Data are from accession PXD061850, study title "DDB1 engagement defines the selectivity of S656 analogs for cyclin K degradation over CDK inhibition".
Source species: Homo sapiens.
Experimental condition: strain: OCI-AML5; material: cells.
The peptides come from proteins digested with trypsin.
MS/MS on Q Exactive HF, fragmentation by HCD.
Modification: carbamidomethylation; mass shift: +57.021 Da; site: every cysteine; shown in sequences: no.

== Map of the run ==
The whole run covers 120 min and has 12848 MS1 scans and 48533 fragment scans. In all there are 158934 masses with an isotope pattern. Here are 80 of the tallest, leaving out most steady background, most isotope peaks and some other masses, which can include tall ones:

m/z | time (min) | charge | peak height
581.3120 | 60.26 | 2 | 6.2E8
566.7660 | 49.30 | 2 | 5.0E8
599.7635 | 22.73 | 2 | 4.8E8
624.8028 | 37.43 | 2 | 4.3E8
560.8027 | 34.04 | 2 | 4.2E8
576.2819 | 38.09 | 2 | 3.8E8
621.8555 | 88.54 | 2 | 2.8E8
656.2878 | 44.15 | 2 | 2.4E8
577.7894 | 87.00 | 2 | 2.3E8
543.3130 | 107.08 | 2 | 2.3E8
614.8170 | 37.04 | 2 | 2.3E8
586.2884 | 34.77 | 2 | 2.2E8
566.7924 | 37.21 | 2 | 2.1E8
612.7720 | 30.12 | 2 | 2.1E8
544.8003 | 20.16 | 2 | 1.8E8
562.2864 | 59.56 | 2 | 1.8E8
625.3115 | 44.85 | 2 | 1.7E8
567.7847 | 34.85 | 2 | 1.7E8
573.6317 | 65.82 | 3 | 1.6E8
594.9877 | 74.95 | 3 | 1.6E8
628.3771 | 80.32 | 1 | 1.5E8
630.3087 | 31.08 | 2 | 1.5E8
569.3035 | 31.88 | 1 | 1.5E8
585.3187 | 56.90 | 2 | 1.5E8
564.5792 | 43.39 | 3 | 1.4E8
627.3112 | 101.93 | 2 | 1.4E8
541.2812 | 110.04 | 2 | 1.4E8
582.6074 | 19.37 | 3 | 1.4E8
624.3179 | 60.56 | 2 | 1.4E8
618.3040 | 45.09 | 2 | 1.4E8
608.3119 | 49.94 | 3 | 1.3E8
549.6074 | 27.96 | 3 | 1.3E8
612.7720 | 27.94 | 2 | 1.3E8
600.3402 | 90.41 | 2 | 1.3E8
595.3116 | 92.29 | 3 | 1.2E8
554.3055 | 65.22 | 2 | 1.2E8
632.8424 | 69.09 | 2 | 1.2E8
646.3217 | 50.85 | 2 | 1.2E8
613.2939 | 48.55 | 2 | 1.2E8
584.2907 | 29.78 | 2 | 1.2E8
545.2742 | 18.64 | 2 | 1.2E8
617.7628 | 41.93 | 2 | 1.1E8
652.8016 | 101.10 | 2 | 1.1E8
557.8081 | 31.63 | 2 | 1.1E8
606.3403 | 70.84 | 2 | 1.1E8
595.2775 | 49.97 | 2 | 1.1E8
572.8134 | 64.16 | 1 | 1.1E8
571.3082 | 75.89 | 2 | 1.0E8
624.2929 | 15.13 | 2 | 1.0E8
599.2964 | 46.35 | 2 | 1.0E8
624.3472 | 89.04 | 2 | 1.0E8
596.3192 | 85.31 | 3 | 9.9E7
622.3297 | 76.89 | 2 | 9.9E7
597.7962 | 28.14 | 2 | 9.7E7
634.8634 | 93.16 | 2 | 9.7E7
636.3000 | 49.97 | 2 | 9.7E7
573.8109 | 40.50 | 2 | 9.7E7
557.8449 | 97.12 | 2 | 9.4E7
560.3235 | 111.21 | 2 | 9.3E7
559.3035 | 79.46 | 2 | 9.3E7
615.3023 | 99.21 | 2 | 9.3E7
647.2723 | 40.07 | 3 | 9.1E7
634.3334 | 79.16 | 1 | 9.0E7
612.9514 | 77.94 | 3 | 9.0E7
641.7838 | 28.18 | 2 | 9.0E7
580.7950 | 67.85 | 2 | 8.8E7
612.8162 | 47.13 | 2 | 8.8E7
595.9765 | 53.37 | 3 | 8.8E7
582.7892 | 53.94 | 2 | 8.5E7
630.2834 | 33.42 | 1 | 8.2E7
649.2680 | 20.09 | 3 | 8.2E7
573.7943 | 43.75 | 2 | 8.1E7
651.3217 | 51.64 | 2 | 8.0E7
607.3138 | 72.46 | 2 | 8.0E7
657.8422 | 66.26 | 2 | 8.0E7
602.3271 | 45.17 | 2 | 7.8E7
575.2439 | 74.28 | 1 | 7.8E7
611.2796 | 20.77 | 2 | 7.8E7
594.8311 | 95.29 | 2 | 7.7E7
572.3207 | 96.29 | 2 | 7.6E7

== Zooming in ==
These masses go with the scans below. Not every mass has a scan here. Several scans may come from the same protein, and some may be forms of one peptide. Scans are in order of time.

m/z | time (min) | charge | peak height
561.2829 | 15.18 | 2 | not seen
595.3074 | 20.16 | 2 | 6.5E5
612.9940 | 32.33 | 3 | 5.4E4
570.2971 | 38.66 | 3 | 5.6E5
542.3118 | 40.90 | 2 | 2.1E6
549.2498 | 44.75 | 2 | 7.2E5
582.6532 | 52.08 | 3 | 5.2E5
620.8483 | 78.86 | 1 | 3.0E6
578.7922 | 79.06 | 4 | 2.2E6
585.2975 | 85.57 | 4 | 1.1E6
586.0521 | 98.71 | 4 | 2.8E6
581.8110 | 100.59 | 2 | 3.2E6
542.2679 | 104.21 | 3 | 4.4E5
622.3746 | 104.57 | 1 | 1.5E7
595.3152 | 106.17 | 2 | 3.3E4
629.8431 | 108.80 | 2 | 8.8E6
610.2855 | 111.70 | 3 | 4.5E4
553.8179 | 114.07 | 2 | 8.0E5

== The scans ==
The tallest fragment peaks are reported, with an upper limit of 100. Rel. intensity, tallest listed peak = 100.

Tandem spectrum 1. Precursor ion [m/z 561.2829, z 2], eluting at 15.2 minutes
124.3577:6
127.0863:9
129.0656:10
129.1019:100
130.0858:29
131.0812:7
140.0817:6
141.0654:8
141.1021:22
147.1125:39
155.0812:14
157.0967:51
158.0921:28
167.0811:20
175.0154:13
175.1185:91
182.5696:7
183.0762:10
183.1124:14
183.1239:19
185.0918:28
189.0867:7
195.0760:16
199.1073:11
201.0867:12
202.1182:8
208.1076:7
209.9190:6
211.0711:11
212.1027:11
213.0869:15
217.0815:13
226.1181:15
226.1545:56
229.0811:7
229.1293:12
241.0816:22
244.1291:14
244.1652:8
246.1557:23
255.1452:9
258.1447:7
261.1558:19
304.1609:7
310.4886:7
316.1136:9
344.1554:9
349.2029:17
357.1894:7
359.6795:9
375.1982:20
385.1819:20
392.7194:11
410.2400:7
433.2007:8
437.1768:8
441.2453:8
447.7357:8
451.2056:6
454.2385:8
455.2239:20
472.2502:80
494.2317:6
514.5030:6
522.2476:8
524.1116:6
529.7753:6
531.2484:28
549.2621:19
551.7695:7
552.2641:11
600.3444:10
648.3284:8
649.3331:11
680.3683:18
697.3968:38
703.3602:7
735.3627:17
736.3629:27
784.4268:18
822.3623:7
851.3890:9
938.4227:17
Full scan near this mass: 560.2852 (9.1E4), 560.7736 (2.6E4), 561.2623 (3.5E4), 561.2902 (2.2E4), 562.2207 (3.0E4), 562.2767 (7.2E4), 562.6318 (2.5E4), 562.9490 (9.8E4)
Match: [Gln->pyro-Glu]-QEPSPKPNNK
Assignment confidence: secure
Runners-up: none close
Source protein: Cleavage and polyadenylation specificity factor subunit 7 (CPSF7, Q8N684)
Marked peaks: y1-H2O+ = 129.10; y4+ = 472.25; y1+ = 147.11; y6+ = 697.40; y1-NH3+ = 130.09; b2+ = 241.08; y4-NH3+ = 455.22; y3+ = 375.20; y2+ = 261.16; y7+ = 784.43; y6-NH3+ = 680.37; y6++ = 349.20; a2+ = 213.09; y2-NH3+ = 244.13; y7++ = 392.72; y5+ = 600.34; y8++ = 441.25; y4-H2O+ = 454.24; int PSPK = 410.24; y3-H2O+ = 357.19

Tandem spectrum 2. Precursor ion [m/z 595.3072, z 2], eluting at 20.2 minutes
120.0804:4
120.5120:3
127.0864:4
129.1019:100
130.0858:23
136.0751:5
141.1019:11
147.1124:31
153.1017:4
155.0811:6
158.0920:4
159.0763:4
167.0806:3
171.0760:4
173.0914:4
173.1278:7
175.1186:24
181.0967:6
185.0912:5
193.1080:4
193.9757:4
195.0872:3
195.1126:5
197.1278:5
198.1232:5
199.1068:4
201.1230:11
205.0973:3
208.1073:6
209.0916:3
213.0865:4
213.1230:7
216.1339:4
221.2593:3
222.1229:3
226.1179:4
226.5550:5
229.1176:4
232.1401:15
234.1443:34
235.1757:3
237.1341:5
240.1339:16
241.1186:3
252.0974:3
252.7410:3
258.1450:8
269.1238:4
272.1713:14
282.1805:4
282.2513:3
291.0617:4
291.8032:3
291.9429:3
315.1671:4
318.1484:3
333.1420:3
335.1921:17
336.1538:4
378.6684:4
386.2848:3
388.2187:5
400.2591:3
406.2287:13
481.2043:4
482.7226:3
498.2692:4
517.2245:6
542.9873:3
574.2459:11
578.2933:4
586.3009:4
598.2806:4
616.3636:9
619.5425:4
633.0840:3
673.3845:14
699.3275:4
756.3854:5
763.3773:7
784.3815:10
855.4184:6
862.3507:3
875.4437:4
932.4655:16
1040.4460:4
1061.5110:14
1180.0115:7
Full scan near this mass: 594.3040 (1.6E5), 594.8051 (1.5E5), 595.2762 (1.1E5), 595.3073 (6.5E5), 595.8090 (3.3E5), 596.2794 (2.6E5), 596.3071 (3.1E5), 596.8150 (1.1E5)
Match: KEGSDGPLATSK
Assignment confidence: secure
Runners-up: none close
Source protein: Signal recognition particle receptor subunit alpha (SRPRA, P08240)
Marked peaks: y1-H2O+ = 129.10; y2+ = 234.14; y1+ = 147.11; y1-NH3+ = 130.09; y3+ = 335.19; y10+ = 932.47; b2-H2O+ = 240.13; y11+ = 1061.51; y7+ = 673.38; y4+ = 406.23; b6+ = 574.25; b8+ = 784.38; y6+ = 616.36; b2+ = 258.15; b9+ = 855.42; b5+ = 517.22; y4-H2O+ = 388.22; a8+ = 756.39; y9+ = 875.44; b3+ = 315.17; int PLA = 282.18; precursor-H2O++ = 586.30; y2-H2O+ = 216.13; b7++ = 336.15; b2-NH3+ = 241.12

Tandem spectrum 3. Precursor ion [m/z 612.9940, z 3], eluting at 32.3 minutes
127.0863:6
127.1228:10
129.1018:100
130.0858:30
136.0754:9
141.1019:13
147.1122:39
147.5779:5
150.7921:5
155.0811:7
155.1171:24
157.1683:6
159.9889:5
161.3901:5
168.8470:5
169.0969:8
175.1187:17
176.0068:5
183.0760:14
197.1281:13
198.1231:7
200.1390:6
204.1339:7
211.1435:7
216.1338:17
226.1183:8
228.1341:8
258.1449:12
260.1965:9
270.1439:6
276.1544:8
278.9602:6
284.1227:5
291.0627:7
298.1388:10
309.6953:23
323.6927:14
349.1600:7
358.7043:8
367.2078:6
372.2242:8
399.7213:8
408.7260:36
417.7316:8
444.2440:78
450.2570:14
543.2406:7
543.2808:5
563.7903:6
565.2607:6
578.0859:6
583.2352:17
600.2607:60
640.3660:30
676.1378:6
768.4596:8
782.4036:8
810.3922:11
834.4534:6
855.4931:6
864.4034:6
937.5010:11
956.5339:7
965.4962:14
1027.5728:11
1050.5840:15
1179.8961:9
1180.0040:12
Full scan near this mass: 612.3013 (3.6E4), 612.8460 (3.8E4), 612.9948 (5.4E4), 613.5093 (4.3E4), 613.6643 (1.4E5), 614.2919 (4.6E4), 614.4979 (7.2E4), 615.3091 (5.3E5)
Match: [Delta:H(2)C(2)]-KEGSDGPLATSKPVPAEK
Assignment confidence: probable
Runners-up: none close
Source protein: Signal recognition particle receptor subunit alpha (SRPRA, P08240)
Marked peaks: y1-H2O+ = 129.10; y4+ = 444.24; b6+ = 600.26; y1+ = 147.11; y6+ = 640.37; y1-NH3+ = 130.09; b1+ = 155.12; int SK = 216.13; b6-NH3+ = 583.24; int PA-CO = 141.10; int PV = 197.13; y2-H2O+ = 258.14; b8+ = 810.39; y10+ = 1027.57; int PAE = 298.14; a1+ = 127.12; y2+ = 276.15; y7+ = 768.46; a8+ = 782.40; int PA = 169.10; int GP = 155.08; int SK-H2O = 198.12; b5+ = 543.24; int PL = 211.14; b7++ = 349.16; y9+ = 956.53; int GP-CO = 127.09; y8+ = 855.49; b9-NH3+ = 864.40

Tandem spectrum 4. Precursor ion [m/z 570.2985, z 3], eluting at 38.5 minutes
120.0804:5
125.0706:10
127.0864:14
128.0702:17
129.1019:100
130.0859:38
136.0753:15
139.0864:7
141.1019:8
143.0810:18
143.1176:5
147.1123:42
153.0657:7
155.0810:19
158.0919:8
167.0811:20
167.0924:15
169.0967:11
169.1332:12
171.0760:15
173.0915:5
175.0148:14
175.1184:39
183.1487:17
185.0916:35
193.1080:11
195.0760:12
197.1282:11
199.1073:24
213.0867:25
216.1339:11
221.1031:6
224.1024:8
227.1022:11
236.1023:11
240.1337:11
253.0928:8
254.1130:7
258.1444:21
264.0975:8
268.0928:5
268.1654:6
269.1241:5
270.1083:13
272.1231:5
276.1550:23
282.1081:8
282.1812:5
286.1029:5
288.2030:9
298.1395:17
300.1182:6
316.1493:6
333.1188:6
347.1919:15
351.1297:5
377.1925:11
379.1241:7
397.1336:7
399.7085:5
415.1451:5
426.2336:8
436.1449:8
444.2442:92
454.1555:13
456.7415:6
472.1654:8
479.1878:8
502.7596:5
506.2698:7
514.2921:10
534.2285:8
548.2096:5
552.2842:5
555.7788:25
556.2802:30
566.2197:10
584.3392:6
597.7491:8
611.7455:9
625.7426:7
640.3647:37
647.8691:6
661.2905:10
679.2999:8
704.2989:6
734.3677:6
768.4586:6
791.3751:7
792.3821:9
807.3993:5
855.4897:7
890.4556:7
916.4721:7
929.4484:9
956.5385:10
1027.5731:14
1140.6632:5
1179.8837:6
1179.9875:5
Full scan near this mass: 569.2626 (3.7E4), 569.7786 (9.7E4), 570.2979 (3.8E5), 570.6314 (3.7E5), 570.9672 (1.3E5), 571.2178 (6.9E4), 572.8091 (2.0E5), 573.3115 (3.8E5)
Against scan 3, this peptide measures about 128.09 Da lighter. Shared peaks include that scan's y1+, y2+, y4+, y6+, y7+, y8+, y9+ and y10+. Shifted by that mass: scan 3's b5+ to 415.15 (b4+ here), b6+ to 472.17 (b5+ here).
Match: [Delta:H(2)C(2)]-EGSDGPLATSKPVPAEK
Assignment confidence: probable
Runners-up: none close
Source protein: Signal recognition particle receptor subunit alpha (SRPRA, P08240)
Marked peaks: y1-H2O+ = 129.10; y4+ = 444.24; y1+ = 147.11; y1-NH3+ = 130.09; y6+ = 640.36; a2+ = 185.09; b2+ = 213.09; y2+ = 276.16; y2-H2O+ = 258.14; int PAE = 298.14; a1+ = 128.07; y3+ = 347.19; y10+ = 1027.57; b5-H2O+ = 454.16; int DGP = 270.11; b2-H2O+ = 195.08; y9+ = 956.54; y10++ = 514.29; b5+ = 472.17; b3-H2O+ = 282.11; y4-H2O+ = 426.23; y8+ = 855.49; b4-H2O+ = 397.13; y7+ = 768.46; int GPL = 268.17; y13++ = 647.87; b3+ = 300.12; b4+ = 415.15; y11+ = 1140.66; a3+ = 272.12; int PLA = 282.18

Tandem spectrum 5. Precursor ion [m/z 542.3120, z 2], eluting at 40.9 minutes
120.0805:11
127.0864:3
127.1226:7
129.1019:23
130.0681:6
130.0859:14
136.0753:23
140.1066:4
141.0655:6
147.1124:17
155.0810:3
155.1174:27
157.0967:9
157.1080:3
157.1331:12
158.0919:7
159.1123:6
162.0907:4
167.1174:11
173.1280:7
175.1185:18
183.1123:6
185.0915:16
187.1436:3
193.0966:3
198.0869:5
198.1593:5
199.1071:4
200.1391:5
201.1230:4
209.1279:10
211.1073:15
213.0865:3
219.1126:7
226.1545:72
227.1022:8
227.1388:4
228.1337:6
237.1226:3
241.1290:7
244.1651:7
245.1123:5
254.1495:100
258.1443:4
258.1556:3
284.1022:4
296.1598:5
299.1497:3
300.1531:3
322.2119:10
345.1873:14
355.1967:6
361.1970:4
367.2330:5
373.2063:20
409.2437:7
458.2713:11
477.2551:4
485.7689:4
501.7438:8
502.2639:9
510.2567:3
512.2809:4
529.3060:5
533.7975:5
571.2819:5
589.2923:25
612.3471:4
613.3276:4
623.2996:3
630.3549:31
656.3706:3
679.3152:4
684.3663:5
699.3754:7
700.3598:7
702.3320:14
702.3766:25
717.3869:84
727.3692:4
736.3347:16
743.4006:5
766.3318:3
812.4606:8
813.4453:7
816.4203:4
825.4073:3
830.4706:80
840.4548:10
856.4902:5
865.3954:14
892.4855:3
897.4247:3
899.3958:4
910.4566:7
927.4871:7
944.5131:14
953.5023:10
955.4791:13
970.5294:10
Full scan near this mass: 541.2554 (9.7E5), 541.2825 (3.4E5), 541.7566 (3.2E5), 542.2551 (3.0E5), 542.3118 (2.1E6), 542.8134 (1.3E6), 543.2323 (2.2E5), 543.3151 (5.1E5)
Match: [Delta:H(2)C(2)]-LNLSTRPEK
Assignment confidence: uncertain
Runners-up: none close
Source protein: Threonine--tRNA ligase 1, cytoplasmic (TARS1, P26639), if the peptide is right
Marked peaks: b2+ = 254.15; y6+ = 717.39; y7+ = 830.47; a2+ = 226.15; y5+ = 630.35; y1-H2O+ = 129.10; y3+ = 373.21; y1+ = 147.11; y1-NH3+ = 130.09; y8+ = 944.51; int STR = 345.19; int LSTR = 458.27; y7-H2O+ = 812.46; int PE = 227.10; y6-NH3+ = 700.36; y8-NH3+ = 927.49; y7-NH3+ = 813.45; y6-H2O+ = 699.38; int LS-CO = 173.13; int NL = 228.13; int LS-H2O = 183.11; y3-H2O+ = 355.20; precursor-NH3++ = 533.80; b3+ = 367.23; int NL-CO = 200.14; y4+ = 529.31; int PE-CO = 199.11; y5-NH3+ = 613.33; y2-H2O+ = 258.14; y4-NH3+ = 512.28; y5-H2O+ = 612.35; int LS = 201.12; b1+ = 140.11; b2-NH3+ = 237.12; int TR = 258.16

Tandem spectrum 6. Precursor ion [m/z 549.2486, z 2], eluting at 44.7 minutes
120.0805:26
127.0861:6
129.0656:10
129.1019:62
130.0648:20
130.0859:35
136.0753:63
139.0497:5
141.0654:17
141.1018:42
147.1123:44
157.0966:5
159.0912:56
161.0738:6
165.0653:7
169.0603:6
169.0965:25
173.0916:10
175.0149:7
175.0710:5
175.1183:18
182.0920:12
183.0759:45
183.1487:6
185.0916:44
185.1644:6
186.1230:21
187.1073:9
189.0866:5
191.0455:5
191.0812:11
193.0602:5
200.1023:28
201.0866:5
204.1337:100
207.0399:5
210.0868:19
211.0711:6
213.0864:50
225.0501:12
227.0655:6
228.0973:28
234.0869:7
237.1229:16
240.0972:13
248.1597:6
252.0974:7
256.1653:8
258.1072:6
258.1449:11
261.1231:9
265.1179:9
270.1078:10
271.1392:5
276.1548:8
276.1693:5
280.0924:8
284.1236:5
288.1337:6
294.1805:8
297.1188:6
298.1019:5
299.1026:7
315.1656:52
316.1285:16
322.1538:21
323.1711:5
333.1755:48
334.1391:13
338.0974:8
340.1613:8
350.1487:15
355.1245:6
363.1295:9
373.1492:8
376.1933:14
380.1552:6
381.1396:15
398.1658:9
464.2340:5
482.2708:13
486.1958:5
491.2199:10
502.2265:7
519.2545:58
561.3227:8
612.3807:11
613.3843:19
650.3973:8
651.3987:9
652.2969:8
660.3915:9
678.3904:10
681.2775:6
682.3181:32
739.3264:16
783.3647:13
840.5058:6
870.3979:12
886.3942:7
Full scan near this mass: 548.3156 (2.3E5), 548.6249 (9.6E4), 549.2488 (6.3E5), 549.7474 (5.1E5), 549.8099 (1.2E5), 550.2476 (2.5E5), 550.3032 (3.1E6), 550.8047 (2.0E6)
Match: [Delta:H(2)C(2)]-NSSTYWEGK
Assignment confidence: probable
Runners-up: none close
Source protein: Threonine--tRNA ligase 1, cytoplasmic (TARS1, P26639)
Marked peaks: y2+ = 204.13; immonium Y = 136.08; y1-H2O+ = 129.10; y4+ = 519.25; immonium W = 159.09; y3-H2O+ = 315.17; y3+ = 333.18; y1+ = 147.11; y1-NH3+ = 130.09; y5+ = 682.32; b2+ = 228.10; a2+ = 200.10; int YW-CO = 322.15; y2-H2O+ = 186.12; b2-H2O+ = 210.09; b1+ = 141.07; int WE = 316.13; int TY-CO = 237.12; int YW = 350.15; y6+ = 783.36; y7+ = 870.40; y2-NH3+ = 187.11; int TY = 265.12; b4-H2O+ = 398.17; int WEG = 373.15; y4-NH3+ = 502.23; int WE-CO = 288.13; b2-NH3+ = 211.07; b3-H2O+ = 297.12; b3-NH3+ = 298.10; int ST = 189.09; int SS = 175.07

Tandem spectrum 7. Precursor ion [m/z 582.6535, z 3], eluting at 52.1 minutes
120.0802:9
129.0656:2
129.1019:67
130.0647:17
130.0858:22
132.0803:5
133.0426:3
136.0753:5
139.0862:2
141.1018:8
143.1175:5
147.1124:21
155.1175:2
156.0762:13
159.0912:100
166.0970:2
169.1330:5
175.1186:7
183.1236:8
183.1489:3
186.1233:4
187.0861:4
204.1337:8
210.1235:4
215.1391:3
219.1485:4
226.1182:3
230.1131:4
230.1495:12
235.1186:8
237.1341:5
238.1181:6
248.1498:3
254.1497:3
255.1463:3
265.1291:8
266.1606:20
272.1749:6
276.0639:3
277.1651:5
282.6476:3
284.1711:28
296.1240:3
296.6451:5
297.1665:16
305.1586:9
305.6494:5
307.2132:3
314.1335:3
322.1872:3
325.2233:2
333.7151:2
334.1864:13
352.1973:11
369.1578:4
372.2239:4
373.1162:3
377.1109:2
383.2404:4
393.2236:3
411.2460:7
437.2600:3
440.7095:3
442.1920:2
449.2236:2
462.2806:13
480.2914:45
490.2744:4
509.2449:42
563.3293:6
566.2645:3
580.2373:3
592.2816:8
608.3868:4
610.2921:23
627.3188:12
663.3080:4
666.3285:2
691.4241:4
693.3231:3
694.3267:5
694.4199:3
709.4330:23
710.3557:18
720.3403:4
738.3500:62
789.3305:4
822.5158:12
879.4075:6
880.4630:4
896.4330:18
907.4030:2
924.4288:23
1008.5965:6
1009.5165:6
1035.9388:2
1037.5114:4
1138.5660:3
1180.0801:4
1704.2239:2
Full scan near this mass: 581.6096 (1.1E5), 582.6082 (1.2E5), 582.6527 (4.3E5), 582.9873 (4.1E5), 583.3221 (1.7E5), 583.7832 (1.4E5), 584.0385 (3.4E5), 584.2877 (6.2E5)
Match: [Delta:H(2)C(2)]-RNPDTQWITKPVHK
Assignment confidence: probable
Runners-up: none close
Source protein: Large ribosomal subunit protein eL15 (RPL15, P61313)
Marked peaks: immonium W = 159.09; y1-H2O+ = 129.10; b6+ = 738.35; y4+ = 480.29; b4+ = 509.24; y2+ = 284.17; y6+ = 709.43; b5+ = 610.29; b7+ = 924.43; y1-NH3+ = 130.09; y1+ = 147.11; y2-H2O+ = 266.16; a7+ = 896.43; a6+ = 710.36; b2+ = 297.17; y4-H2O+ = 462.28; int PVH = 334.19; int TK = 230.15; y7+ = 822.52; b5-H2O+ = 592.28; b1+ = 183.12; y8+ = 1008.60; a8+ = 1009.52; b5++ = 305.65; b5-H2O++ = 296.65; int VH = 237.13; y5+ = 608.39; int TQ = 230.11; y6-H2O+ = 691.42; y3+ = 383.24; b6-H2O+ = 720.34; b8+ = 1037.51; int IT = 215.14; int PDT = 314.13; b9+ = 1138.57; int PDT-H2O = 296.12; int PDTQ = 442.19; b7-NH3+ = 907.40; int KPV = 325.22

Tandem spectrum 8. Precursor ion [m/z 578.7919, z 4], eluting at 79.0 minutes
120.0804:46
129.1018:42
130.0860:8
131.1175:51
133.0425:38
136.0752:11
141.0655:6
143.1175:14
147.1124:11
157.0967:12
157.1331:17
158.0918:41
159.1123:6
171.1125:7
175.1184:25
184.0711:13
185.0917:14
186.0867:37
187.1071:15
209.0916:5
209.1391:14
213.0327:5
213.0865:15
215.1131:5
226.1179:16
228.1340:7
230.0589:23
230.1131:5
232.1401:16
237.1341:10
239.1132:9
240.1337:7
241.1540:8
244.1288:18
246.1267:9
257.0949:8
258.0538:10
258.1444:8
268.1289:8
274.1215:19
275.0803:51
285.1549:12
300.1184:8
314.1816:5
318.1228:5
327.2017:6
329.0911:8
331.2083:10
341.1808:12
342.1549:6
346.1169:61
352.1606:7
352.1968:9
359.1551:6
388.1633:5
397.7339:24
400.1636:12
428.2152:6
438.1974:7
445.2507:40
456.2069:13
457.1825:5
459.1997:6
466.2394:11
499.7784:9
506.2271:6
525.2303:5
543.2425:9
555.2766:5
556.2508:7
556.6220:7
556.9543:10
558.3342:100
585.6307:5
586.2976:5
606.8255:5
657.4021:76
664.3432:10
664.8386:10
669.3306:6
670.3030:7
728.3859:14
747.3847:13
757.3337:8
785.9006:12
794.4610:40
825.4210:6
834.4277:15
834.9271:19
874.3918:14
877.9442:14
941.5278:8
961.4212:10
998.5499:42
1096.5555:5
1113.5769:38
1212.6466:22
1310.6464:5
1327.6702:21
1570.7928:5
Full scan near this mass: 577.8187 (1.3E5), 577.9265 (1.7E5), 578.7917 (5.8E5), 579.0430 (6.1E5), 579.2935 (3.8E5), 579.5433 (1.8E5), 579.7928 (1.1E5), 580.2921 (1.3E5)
Match: ICNAVSPDKDVDGFHVINVGR
Assignment confidence: secure
Runners-up: none close
Source protein: Bifunctional methylenetetrahydrofolate dehydrogenase/cyclohydrolase, mitochondrial (MTHFD2, P13995)
Marked peaks: y5+ = 558.33; y6+ = 657.40; int CNA = 346.12; int CN = 275.08; immonium F = 120.08; int VG-CO = 129.10; y9+ = 998.55; y1-NH3+ = 158.09; y4+ = 445.25; y7+ = 794.46; immonium C(cam) = 133.04; y10+ = 1113.58; int NA = 186.09; y1+ = 175.12; y7++ = 397.73; y11+ = 1212.65; y12+ = 1327.67; y15++ isotope = 834.93; b2+ = 274.12; int DK = 244.13; y2+ = 232.14; int PD = 213.09; y15++ = 834.43; int VS = 187.11; y13++ = 728.39; int HV-CO = 209.14; int SP = 185.09; int AV-CO = 143.12; y16++ = 877.94; int PDKD = 456.21; int PDK = 341.18; int VG = 157.10; int NAV = 285.15; y14++ = 785.90; y12++ isotope = 664.84; y15+++ isotope = 556.95; int HV = 237.13; y3+ = 331.21; y12++ = 664.34; y9++ = 499.78; a2+ = 246.13; y8+ = 941.53; int AVS = 258.14; int SPD = 300.12; int PDKDVD = 670.30; int AV = 171.11; y15+++ = 556.62; int IN = 228.13; int AVS-H2O = 240.13; int SPDK = 428.22; b4+ = 459.20; int VIN = 327.20; int VS-CO = 159.11; int GFH = 342.15; int DKD = 359.16; y15-H2O++ = 825.42; b3+ = 388.16; y14+ = 1570.79; int PDKDV = 555.28; y16+++ = 585.63; y2-NH3+ = 215.11; y3-NH3+ = 314.18; y12-NH3+ = 1310.65; y10-NH3+ = 1096.56; int DGFH = 457.18; y11++ = 606.83

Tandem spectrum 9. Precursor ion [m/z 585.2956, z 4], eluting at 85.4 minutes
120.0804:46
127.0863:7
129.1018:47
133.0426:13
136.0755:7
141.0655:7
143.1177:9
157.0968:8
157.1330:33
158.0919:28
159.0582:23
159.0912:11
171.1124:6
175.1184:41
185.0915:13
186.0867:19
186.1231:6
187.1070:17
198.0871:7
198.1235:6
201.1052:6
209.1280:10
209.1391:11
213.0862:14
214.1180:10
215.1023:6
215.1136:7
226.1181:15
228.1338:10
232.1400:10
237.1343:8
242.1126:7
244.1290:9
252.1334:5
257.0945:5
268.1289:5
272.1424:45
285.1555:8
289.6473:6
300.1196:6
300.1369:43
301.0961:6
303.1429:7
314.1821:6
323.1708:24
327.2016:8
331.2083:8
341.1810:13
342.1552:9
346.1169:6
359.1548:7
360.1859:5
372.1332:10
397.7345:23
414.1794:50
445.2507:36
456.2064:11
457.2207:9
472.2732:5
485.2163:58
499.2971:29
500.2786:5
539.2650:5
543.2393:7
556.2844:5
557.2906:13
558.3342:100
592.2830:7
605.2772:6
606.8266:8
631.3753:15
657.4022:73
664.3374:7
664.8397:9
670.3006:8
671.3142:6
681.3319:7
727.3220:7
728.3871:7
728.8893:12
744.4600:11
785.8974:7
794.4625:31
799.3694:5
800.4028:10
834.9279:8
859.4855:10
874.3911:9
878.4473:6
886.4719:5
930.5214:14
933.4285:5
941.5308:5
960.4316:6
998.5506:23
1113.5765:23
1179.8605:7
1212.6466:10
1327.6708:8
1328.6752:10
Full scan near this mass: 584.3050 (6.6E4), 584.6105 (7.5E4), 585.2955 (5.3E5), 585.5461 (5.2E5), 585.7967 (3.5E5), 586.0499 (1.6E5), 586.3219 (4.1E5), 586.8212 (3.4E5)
Compared with scan 8, the neutral mass is about 26.01 Da heavier. Shared peaks include that scan's y9+, y10+, y11+, y11++, y12+, y12++, y13++ and y14++. Moved by the same mass: that scan's b2+ to 300.14, b3+ to 414.18, b4+ to 485.22.
Match: [Delta:H(2)C(2)]-ICNAVSPDKDVDGFHVINVGR
Assignment confidence: probable
Runners-up: none close
Source protein: Bifunctional methylenetetrahydrofolate dehydrogenase/cyclohydrolase, mitochondrial (MTHFD2, P13995)
Marked peaks: y5+ = 558.33; y6+ = 657.40; b4+ = 485.22; b3+ = 414.18; int VG-CO = 129.10; immonium F = 120.08; a2+ = 272.14; b2+ = 300.14; y1+ = 175.12; y4+ = 445.25; y7+ = 794.46; y1-NH3+ = 158.09; y9+ = 998.55; y7++ = 397.73; y10+ = 1113.58; int NA = 186.09; int VS = 187.11; int PD = 213.09; int PDK = 341.18; immonium C(cam) = 133.04; y10++ = 557.29; int SP = 185.09; int HV-CO = 209.14; int PDKD = 456.21; int NV = 214.12; y12+ isotope = 1328.68; y11+ = 1212.65; y2+ = 232.14; int IN = 228.13; int DK = 244.13; int GFH = 342.16; int AV-CO = 143.12; a4+ = 457.22; y12++ isotope = 664.84; int HV = 237.13; y11++ = 606.83; y12+ = 1327.67; int NAV = 285.16; y3+ = 331.21; int VIN = 327.20; int PDKDVD = 670.30; int VG = 157.10; y2-NH3+ = 215.11; y13++ = 728.39; int DKD = 359.15; y14++ = 785.90; y12++ = 664.34; int AV = 171.11; int NV-CO = 186.12; int SPD = 300.12; int DV = 215.10; y3-NH3+ = 314.18; b6+ = 671.31; int CNA = 346.12; y8+ = 941.53

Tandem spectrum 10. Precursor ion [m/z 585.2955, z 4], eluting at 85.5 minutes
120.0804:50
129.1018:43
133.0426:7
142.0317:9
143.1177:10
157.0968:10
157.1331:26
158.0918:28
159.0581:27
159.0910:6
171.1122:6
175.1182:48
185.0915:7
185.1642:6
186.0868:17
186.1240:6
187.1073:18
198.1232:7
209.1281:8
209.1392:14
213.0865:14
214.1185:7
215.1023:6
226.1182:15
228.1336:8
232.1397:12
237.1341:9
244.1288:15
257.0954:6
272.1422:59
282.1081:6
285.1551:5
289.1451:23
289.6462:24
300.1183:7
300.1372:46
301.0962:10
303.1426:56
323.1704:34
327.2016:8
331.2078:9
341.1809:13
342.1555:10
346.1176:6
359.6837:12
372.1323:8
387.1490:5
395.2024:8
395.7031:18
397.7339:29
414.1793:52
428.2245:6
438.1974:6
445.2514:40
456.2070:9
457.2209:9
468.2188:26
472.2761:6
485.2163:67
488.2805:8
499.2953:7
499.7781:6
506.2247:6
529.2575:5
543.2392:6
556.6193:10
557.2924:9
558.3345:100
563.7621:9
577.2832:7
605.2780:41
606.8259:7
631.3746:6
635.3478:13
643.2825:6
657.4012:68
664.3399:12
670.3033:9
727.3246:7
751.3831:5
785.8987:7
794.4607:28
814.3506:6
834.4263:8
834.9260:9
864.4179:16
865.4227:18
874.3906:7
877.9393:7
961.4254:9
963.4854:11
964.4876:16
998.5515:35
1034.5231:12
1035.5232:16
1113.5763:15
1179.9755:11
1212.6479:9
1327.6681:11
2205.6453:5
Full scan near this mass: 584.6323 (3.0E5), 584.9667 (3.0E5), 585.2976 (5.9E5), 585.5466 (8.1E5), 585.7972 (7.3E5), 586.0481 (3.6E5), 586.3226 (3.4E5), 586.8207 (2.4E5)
Same precursor as scan 9 and at about the same time. The peaks in common include scan 9's y9+, y10+, y10++, y11+, y11++, y12+, y12++ and y14++.
Match: [Delta:H(2)C(2)]-ICNAVSPDKDVDGFHVINVGR
Assignment confidence: probable
Runners-up: none close
Source protein: Bifunctional methylenetetrahydrofolate dehydrogenase/cyclohydrolase, mitochondrial (MTHFD2, P13995)
Marked peaks: y5+ = 558.33; y6+ = 657.40; b4+ = 485.22; a2+ = 272.14; b3+ = 414.18; immonium F = 120.08; y1+ = 175.12; b2+ = 300.14; int VG-CO = 129.10; y4+ = 445.25; y9+ = 998.55; y7++ = 397.73; y1-NH3+ = 158.09; y7+ = 794.46; int VS = 187.11; int NA = 186.09; int DK = 244.13; y10+ = 1113.58; int PD = 213.09; int HV-CO = 209.14; int PDK = 341.18; y2+ = 232.14; y12++ = 664.34; y12+ = 1327.67; int GFH = 342.16; int VG = 157.10; y15+++ = 556.62; int AV-CO = 143.12; y11+ = 1212.65; int HV = 237.13; y10++ = 557.29; int PDKD = 456.21; int PDKDVD = 670.30; b10++ = 563.76; y15++ isotope = 834.93; a4+ = 457.22; y3+ = 331.21; int IN = 228.13; int VIN = 327.20; y15++ = 834.43; y14++ = 785.90; immonium C(cam) = 133.04; int NV = 214.12; y11++ = 606.83; y16++ = 877.94; int SP = 185.09; int SPD = 300.12; int CNA = 346.12; y4-NH3+ = 428.22; int DV = 215.10; int AV = 171.11; int SPD-H2O = 282.11; int NV-CO = 186.12; y9++ = 499.78; int DVDG = 387.15; int NAV = 285.16

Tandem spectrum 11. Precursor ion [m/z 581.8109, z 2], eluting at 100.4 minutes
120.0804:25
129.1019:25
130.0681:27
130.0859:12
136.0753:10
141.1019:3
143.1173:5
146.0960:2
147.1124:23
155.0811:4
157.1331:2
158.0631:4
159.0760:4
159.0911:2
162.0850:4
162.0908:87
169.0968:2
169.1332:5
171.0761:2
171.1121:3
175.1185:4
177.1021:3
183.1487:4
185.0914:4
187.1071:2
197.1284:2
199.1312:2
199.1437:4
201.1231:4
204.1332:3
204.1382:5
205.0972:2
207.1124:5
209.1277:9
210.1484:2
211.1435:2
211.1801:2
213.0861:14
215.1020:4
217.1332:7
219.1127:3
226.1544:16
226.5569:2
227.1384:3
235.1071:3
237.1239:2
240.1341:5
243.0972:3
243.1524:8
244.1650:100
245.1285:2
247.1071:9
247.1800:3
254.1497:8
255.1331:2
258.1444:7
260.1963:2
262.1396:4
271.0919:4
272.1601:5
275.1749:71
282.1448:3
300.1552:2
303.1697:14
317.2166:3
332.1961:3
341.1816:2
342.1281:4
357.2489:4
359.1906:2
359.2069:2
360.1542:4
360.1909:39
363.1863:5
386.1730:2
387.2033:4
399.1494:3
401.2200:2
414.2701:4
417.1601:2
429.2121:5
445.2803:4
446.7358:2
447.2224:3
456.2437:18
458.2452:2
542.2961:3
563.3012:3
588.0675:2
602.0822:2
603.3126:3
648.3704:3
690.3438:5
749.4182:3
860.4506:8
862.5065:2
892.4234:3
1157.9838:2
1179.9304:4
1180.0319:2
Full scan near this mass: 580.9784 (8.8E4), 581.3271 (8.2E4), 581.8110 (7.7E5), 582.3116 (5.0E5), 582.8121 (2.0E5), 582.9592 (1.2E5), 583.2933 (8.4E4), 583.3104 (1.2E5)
Match: [Delta:H(2)C(2)]-IYGISFPDPK
Assignment confidence: probable
Runners-up: none close
Source protein: Threonine--tRNA ligase 1, cytoplasmic (TARS1, P26639)
Marked peaks: y2+ = 244.17; a2+ = 275.17; b3+ = 360.19; y1-H2O+ = 129.10; immonium F = 120.08; y1+ = 147.11; y4+ = 456.24; y2-H2O+ = 226.15; int PD = 213.09; b2+ = 303.17; y1-NH3+ = 130.09; immonium Y = 136.08; y8+ = 860.45; int GIS = 258.14; int FP-CO = 217.13; int SF-CO = 207.11; int GIS-H2O = 240.13; y6+ = 690.34; int GI-CO = 143.12; int IS = 201.12; int FPD = 360.15; int PD-CO = 185.09; int SF = 235.11; y2-NH3+ = 227.14; int GI = 171.11; b5-H2O+ = 542.30; a3+ = 332.20; y5+ = 603.31; y3+ = 359.19; y3-H2O+ = 341.18; int FP = 245.13

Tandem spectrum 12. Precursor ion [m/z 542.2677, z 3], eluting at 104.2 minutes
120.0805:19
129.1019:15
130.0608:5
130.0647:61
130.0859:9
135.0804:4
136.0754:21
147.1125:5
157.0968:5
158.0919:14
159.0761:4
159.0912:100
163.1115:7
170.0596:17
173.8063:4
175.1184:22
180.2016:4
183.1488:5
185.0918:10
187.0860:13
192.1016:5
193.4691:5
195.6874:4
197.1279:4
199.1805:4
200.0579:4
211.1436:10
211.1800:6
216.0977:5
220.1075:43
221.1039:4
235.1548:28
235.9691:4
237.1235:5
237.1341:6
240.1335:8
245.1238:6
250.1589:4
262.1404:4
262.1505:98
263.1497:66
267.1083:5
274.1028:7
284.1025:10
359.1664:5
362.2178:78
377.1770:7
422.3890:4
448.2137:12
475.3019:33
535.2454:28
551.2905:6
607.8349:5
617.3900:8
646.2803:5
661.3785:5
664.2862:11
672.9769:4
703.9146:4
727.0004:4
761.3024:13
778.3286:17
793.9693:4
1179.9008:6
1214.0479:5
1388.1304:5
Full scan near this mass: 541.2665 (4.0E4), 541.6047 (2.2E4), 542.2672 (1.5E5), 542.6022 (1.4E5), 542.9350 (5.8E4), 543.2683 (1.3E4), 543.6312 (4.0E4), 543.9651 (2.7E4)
Match: [Delta:H(2)C(2)]-VHVLWWNESADSR
Assignment confidence: probable
Runners-up: none close
Source protein: Protein NipSnap homolog 3A (NIPSNAP3A, Q9UFN0) (or a close relative)
Marked peaks: immonium W = 159.09; y2+ = 262.15; b3+ = 362.22; b2+ = 263.15; b4+ = 475.30; a2+ = 235.15; y5+ = 535.25; y1+ = 175.12; y7+ = 778.33; y1-NH3+ = 158.09; y7-NH3+ = 761.30; y4+ = 448.21; y6+ = 664.29; y3+ = 377.18; int SAD = 274.10; y2-NH3+ = 245.12; int HV = 237.13; b5+ = 661.38; y4-NH3++ = 216.10; y3-H2O+ = 359.17; y6-H2O+ = 646.28; int SA = 159.08

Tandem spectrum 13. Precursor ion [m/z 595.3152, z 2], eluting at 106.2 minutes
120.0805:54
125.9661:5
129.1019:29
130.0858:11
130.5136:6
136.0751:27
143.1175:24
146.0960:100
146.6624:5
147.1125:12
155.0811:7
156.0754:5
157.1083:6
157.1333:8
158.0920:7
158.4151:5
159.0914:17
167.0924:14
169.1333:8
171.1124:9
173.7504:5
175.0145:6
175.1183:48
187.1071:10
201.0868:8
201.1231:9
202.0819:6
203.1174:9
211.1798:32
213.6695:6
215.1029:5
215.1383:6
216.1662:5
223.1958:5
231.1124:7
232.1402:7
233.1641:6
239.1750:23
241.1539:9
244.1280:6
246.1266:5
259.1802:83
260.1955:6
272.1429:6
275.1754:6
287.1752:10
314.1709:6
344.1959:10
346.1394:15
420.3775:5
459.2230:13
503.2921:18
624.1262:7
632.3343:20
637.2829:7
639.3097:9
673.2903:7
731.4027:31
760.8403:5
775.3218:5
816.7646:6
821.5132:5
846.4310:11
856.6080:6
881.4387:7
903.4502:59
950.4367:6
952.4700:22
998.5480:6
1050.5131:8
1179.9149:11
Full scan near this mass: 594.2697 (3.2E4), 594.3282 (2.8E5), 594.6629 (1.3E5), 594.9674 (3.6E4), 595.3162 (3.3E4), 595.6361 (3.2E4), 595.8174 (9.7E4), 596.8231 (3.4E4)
Match: [Delta:H(2)C(2)]-LFGDVEASLGR
Assignment confidence: probable
Runners-up: none close
Source protein: Conserved oligomeric Golgi complex subunit 8 (COG8, Q96MW5)
Marked peaks: a2+ = 259.18; y9+ = 903.45; immonium F = 120.08; y1+ = 175.12; y7+ = 731.40; y6+ = 632.33; y5+ = 503.29; b4+ = 459.22; y8+ = 846.43; b2+ = 287.18; b3+ = 344.20; y10+ = 1050.51; y1-NH3+ = 158.09; y2+ = 232.14; y1-H2O+ = 157.11

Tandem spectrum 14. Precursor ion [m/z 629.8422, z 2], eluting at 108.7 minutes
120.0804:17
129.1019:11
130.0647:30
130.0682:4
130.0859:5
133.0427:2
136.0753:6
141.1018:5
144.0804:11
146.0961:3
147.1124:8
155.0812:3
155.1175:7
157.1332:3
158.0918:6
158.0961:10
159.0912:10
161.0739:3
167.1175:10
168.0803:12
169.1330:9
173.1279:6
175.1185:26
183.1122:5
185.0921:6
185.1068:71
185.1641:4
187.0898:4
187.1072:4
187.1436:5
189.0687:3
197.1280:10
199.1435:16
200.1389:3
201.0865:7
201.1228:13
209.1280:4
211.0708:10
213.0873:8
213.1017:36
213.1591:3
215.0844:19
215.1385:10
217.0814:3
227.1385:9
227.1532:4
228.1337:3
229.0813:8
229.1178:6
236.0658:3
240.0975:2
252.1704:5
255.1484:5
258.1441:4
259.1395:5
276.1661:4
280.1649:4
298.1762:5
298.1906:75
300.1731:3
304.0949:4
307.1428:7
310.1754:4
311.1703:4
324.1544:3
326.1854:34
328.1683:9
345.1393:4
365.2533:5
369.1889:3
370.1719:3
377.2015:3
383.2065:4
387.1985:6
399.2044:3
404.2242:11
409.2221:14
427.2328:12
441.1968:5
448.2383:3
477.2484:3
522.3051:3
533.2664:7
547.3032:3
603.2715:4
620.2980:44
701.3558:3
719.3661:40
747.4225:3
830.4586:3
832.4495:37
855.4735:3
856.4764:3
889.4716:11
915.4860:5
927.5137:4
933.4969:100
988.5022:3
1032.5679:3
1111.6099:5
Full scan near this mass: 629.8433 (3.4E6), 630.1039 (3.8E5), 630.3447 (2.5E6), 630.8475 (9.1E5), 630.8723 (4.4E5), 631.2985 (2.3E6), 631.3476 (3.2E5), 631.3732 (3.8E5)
Match: [Delta:H(2)C(2)]-LWTLVSEQTR
Assignment confidence: probable
Runners-up: none close
Source protein: Large ribosomal subunit protein uL15 (RPL27A, P46776)
Marked peaks: y8+ = 933.50; a2+ = 298.19; y5+ = 620.30; y6+ = 719.37; y7+ = 832.45; b2+ = 326.19; y1+ = 175.12; b3-H2O+ = 409.22; b3+ = 427.23; y3+ = 404.22; immonium W = 159.09; int TL = 215.14; int TL-H2O = 197.13; y4+ = 533.27; y1-NH3+ = 158.09; y3-NH3+ = 387.20; y2-NH3+ = 259.14; int TL-CO = 187.14; y8-H2O+ = 915.49; int LV-CO = 185.16; y5-NH3+ = 603.27; int SEQ = 345.14; y2+ = 276.17; int VS = 187.11; y6-H2O+ = 701.36; int SE = 217.08; int LV = 213.16; b4-H2O+ = 522.31

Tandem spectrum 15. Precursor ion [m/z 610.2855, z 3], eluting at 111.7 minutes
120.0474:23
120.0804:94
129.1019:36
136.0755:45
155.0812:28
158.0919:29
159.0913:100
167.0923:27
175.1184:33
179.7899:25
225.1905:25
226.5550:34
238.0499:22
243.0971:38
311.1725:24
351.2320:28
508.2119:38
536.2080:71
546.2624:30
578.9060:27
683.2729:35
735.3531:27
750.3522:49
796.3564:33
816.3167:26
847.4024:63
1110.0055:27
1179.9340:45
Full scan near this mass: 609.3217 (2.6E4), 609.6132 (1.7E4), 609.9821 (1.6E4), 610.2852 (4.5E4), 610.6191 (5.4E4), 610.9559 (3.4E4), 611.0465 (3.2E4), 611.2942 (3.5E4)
Match: [Delta:H(2)C(2)]-DEAGHFLWPGFGENAR
Assignment confidence: uncertain
Runners-up: none close
Source protein: Phosphoenolpyruvate carboxykinase [GTP], mitochondrial (PCK2, Q16822), if the peptide is right
Marked peaks: immonium W = 159.09; immonium F = 120.08; b5+ = 536.21; y8+ = 847.40; y7+ = 750.35; a5+ = 508.21; a2+ = 243.10; b6+ = 683.27; b7+ = 796.36; y1+ = 175.12; y5+ = 546.26; y1-NH3+ = 158.09; int PG = 155.08; y13-H2O++ = 735.35

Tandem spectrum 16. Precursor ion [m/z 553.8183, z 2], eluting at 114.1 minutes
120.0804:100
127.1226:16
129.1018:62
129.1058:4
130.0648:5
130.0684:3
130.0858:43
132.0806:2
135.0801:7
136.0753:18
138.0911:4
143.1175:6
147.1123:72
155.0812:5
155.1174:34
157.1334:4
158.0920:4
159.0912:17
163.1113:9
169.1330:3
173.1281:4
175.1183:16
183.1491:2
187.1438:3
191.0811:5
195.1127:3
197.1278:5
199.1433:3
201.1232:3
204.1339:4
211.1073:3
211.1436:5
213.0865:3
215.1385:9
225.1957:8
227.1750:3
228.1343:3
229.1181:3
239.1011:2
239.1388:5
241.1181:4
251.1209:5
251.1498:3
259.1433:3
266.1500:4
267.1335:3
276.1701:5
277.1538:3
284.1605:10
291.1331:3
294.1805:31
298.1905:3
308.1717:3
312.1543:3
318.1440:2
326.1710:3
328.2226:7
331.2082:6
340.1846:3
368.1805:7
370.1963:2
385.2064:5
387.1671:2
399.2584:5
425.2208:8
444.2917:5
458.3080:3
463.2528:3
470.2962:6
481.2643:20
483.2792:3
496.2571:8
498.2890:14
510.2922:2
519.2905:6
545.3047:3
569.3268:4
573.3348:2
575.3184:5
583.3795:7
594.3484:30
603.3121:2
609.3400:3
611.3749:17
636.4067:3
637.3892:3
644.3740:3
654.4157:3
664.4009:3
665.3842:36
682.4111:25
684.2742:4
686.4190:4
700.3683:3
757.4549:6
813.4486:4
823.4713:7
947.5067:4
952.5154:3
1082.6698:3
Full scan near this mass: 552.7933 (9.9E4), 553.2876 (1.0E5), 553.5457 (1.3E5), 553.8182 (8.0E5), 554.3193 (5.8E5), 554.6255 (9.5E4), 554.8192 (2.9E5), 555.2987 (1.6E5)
Match: [Delta:H(2)C(2)]-KETLLAMFK
Assignment confidence: probable
Runners-up: none close
Source protein: Threonine--tRNA ligase 1, cytoplasmic (TARS1, P26639)
Marked peaks: immonium F = 120.08; y1+ = 147.11; y1-H2O+ = 129.10; y1-NH3+ = 130.09; b6-NH3+ = 665.38; b1+ = 155.12; y2+ = 294.18; b5-NH3+ = 594.35; b6+ = 682.41; b4-NH3+ = 481.26; b5+ = 611.37; a1+ = 127.12; b4+ = 498.29; b2+ = 284.16; int TL = 215.14; y4+ = 496.26; y3+ = 425.22; y7+ = 823.47; a5+ = 583.38; b3-NH3+ = 368.18; int TLL = 328.22; a4+ = 470.30; int TLLA = 399.26; y2-H2O+ = 276.17; int TL-H2O = 197.13; b3+ = 385.21; b2-H2O+ = 266.15; b7+ = 813.45; int TL-CO = 187.14; precursor-NH3++ = 545.30; y5+ = 609.34; y8+ = 952.52; int LL = 227.18; b2-NH3+ = 267.13; a6+ = 654.42; y2-NH3+ = 277.15; b6-H2O+ = 664.40

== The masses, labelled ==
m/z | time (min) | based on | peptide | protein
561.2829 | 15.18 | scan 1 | [Gln->pyro-Glu]-QEPSPKPNNK | CPSF7
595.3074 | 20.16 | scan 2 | KEGSDGPLATSK | SRPRA
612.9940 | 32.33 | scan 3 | [Delta:H(2)C(2)]-KEGSDGPLATSKPVPAEK | SRPRA
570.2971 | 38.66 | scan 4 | [Delta:H(2)C(2)]-EGSDGPLATSKPVPAEK | SRPRA
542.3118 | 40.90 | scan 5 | [Delta:H(2)C(2)]-LNLSTRPEK (uncertain) | TARS1, if the peptide is right
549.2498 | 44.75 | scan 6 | [Delta:H(2)C(2)]-NSSTYWEGK | TARS1
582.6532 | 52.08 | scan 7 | [Delta:H(2)C(2)]-RNPDTQWITKPVHK | RPL15
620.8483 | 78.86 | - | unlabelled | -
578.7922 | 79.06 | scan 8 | ICNAVSPDKDVDGFHVINVGR | MTHFD2
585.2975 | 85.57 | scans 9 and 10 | [Delta:H(2)C(2)]-ICNAVSPDKDVDGFHVINVGR | MTHFD2
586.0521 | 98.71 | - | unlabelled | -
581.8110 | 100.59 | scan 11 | [Delta:H(2)C(2)]-IYGISFPDPK | TARS1
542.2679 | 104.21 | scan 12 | [Delta:H(2)C(2)]-VHVLWWNESADSR | NIPSNAP3A (or a close relative)
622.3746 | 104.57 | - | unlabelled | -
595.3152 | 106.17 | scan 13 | [Delta:H(2)C(2)]-LFGDVEASLGR | COG8
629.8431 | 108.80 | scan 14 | [Delta:H(2)C(2)]-LWTLVSEQTR | RPL27A
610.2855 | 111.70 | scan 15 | [Delta:H(2)C(2)]-DEAGHFLWPGFGENAR (only a guess) | PCK2, if the peptide is right
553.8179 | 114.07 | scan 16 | [Delta:H(2)C(2)]-KETLLAMFK | TARS1

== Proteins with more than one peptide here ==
- Scans 2, 3 and 4: 3 peptides of Signal recognition particle receptor subunit alpha (SRPRA, P08240). These scans cover residues 174-191 of its 638 residues.
- Scans 6, 11 and 16: 3 peptides of Threonine--tRNA ligase 1, cytoplasmic (TARS1, P26639). These scans cover residues 223-231, 280-288 and 297-306 of its 723 residues. Scan 5 may belong here too.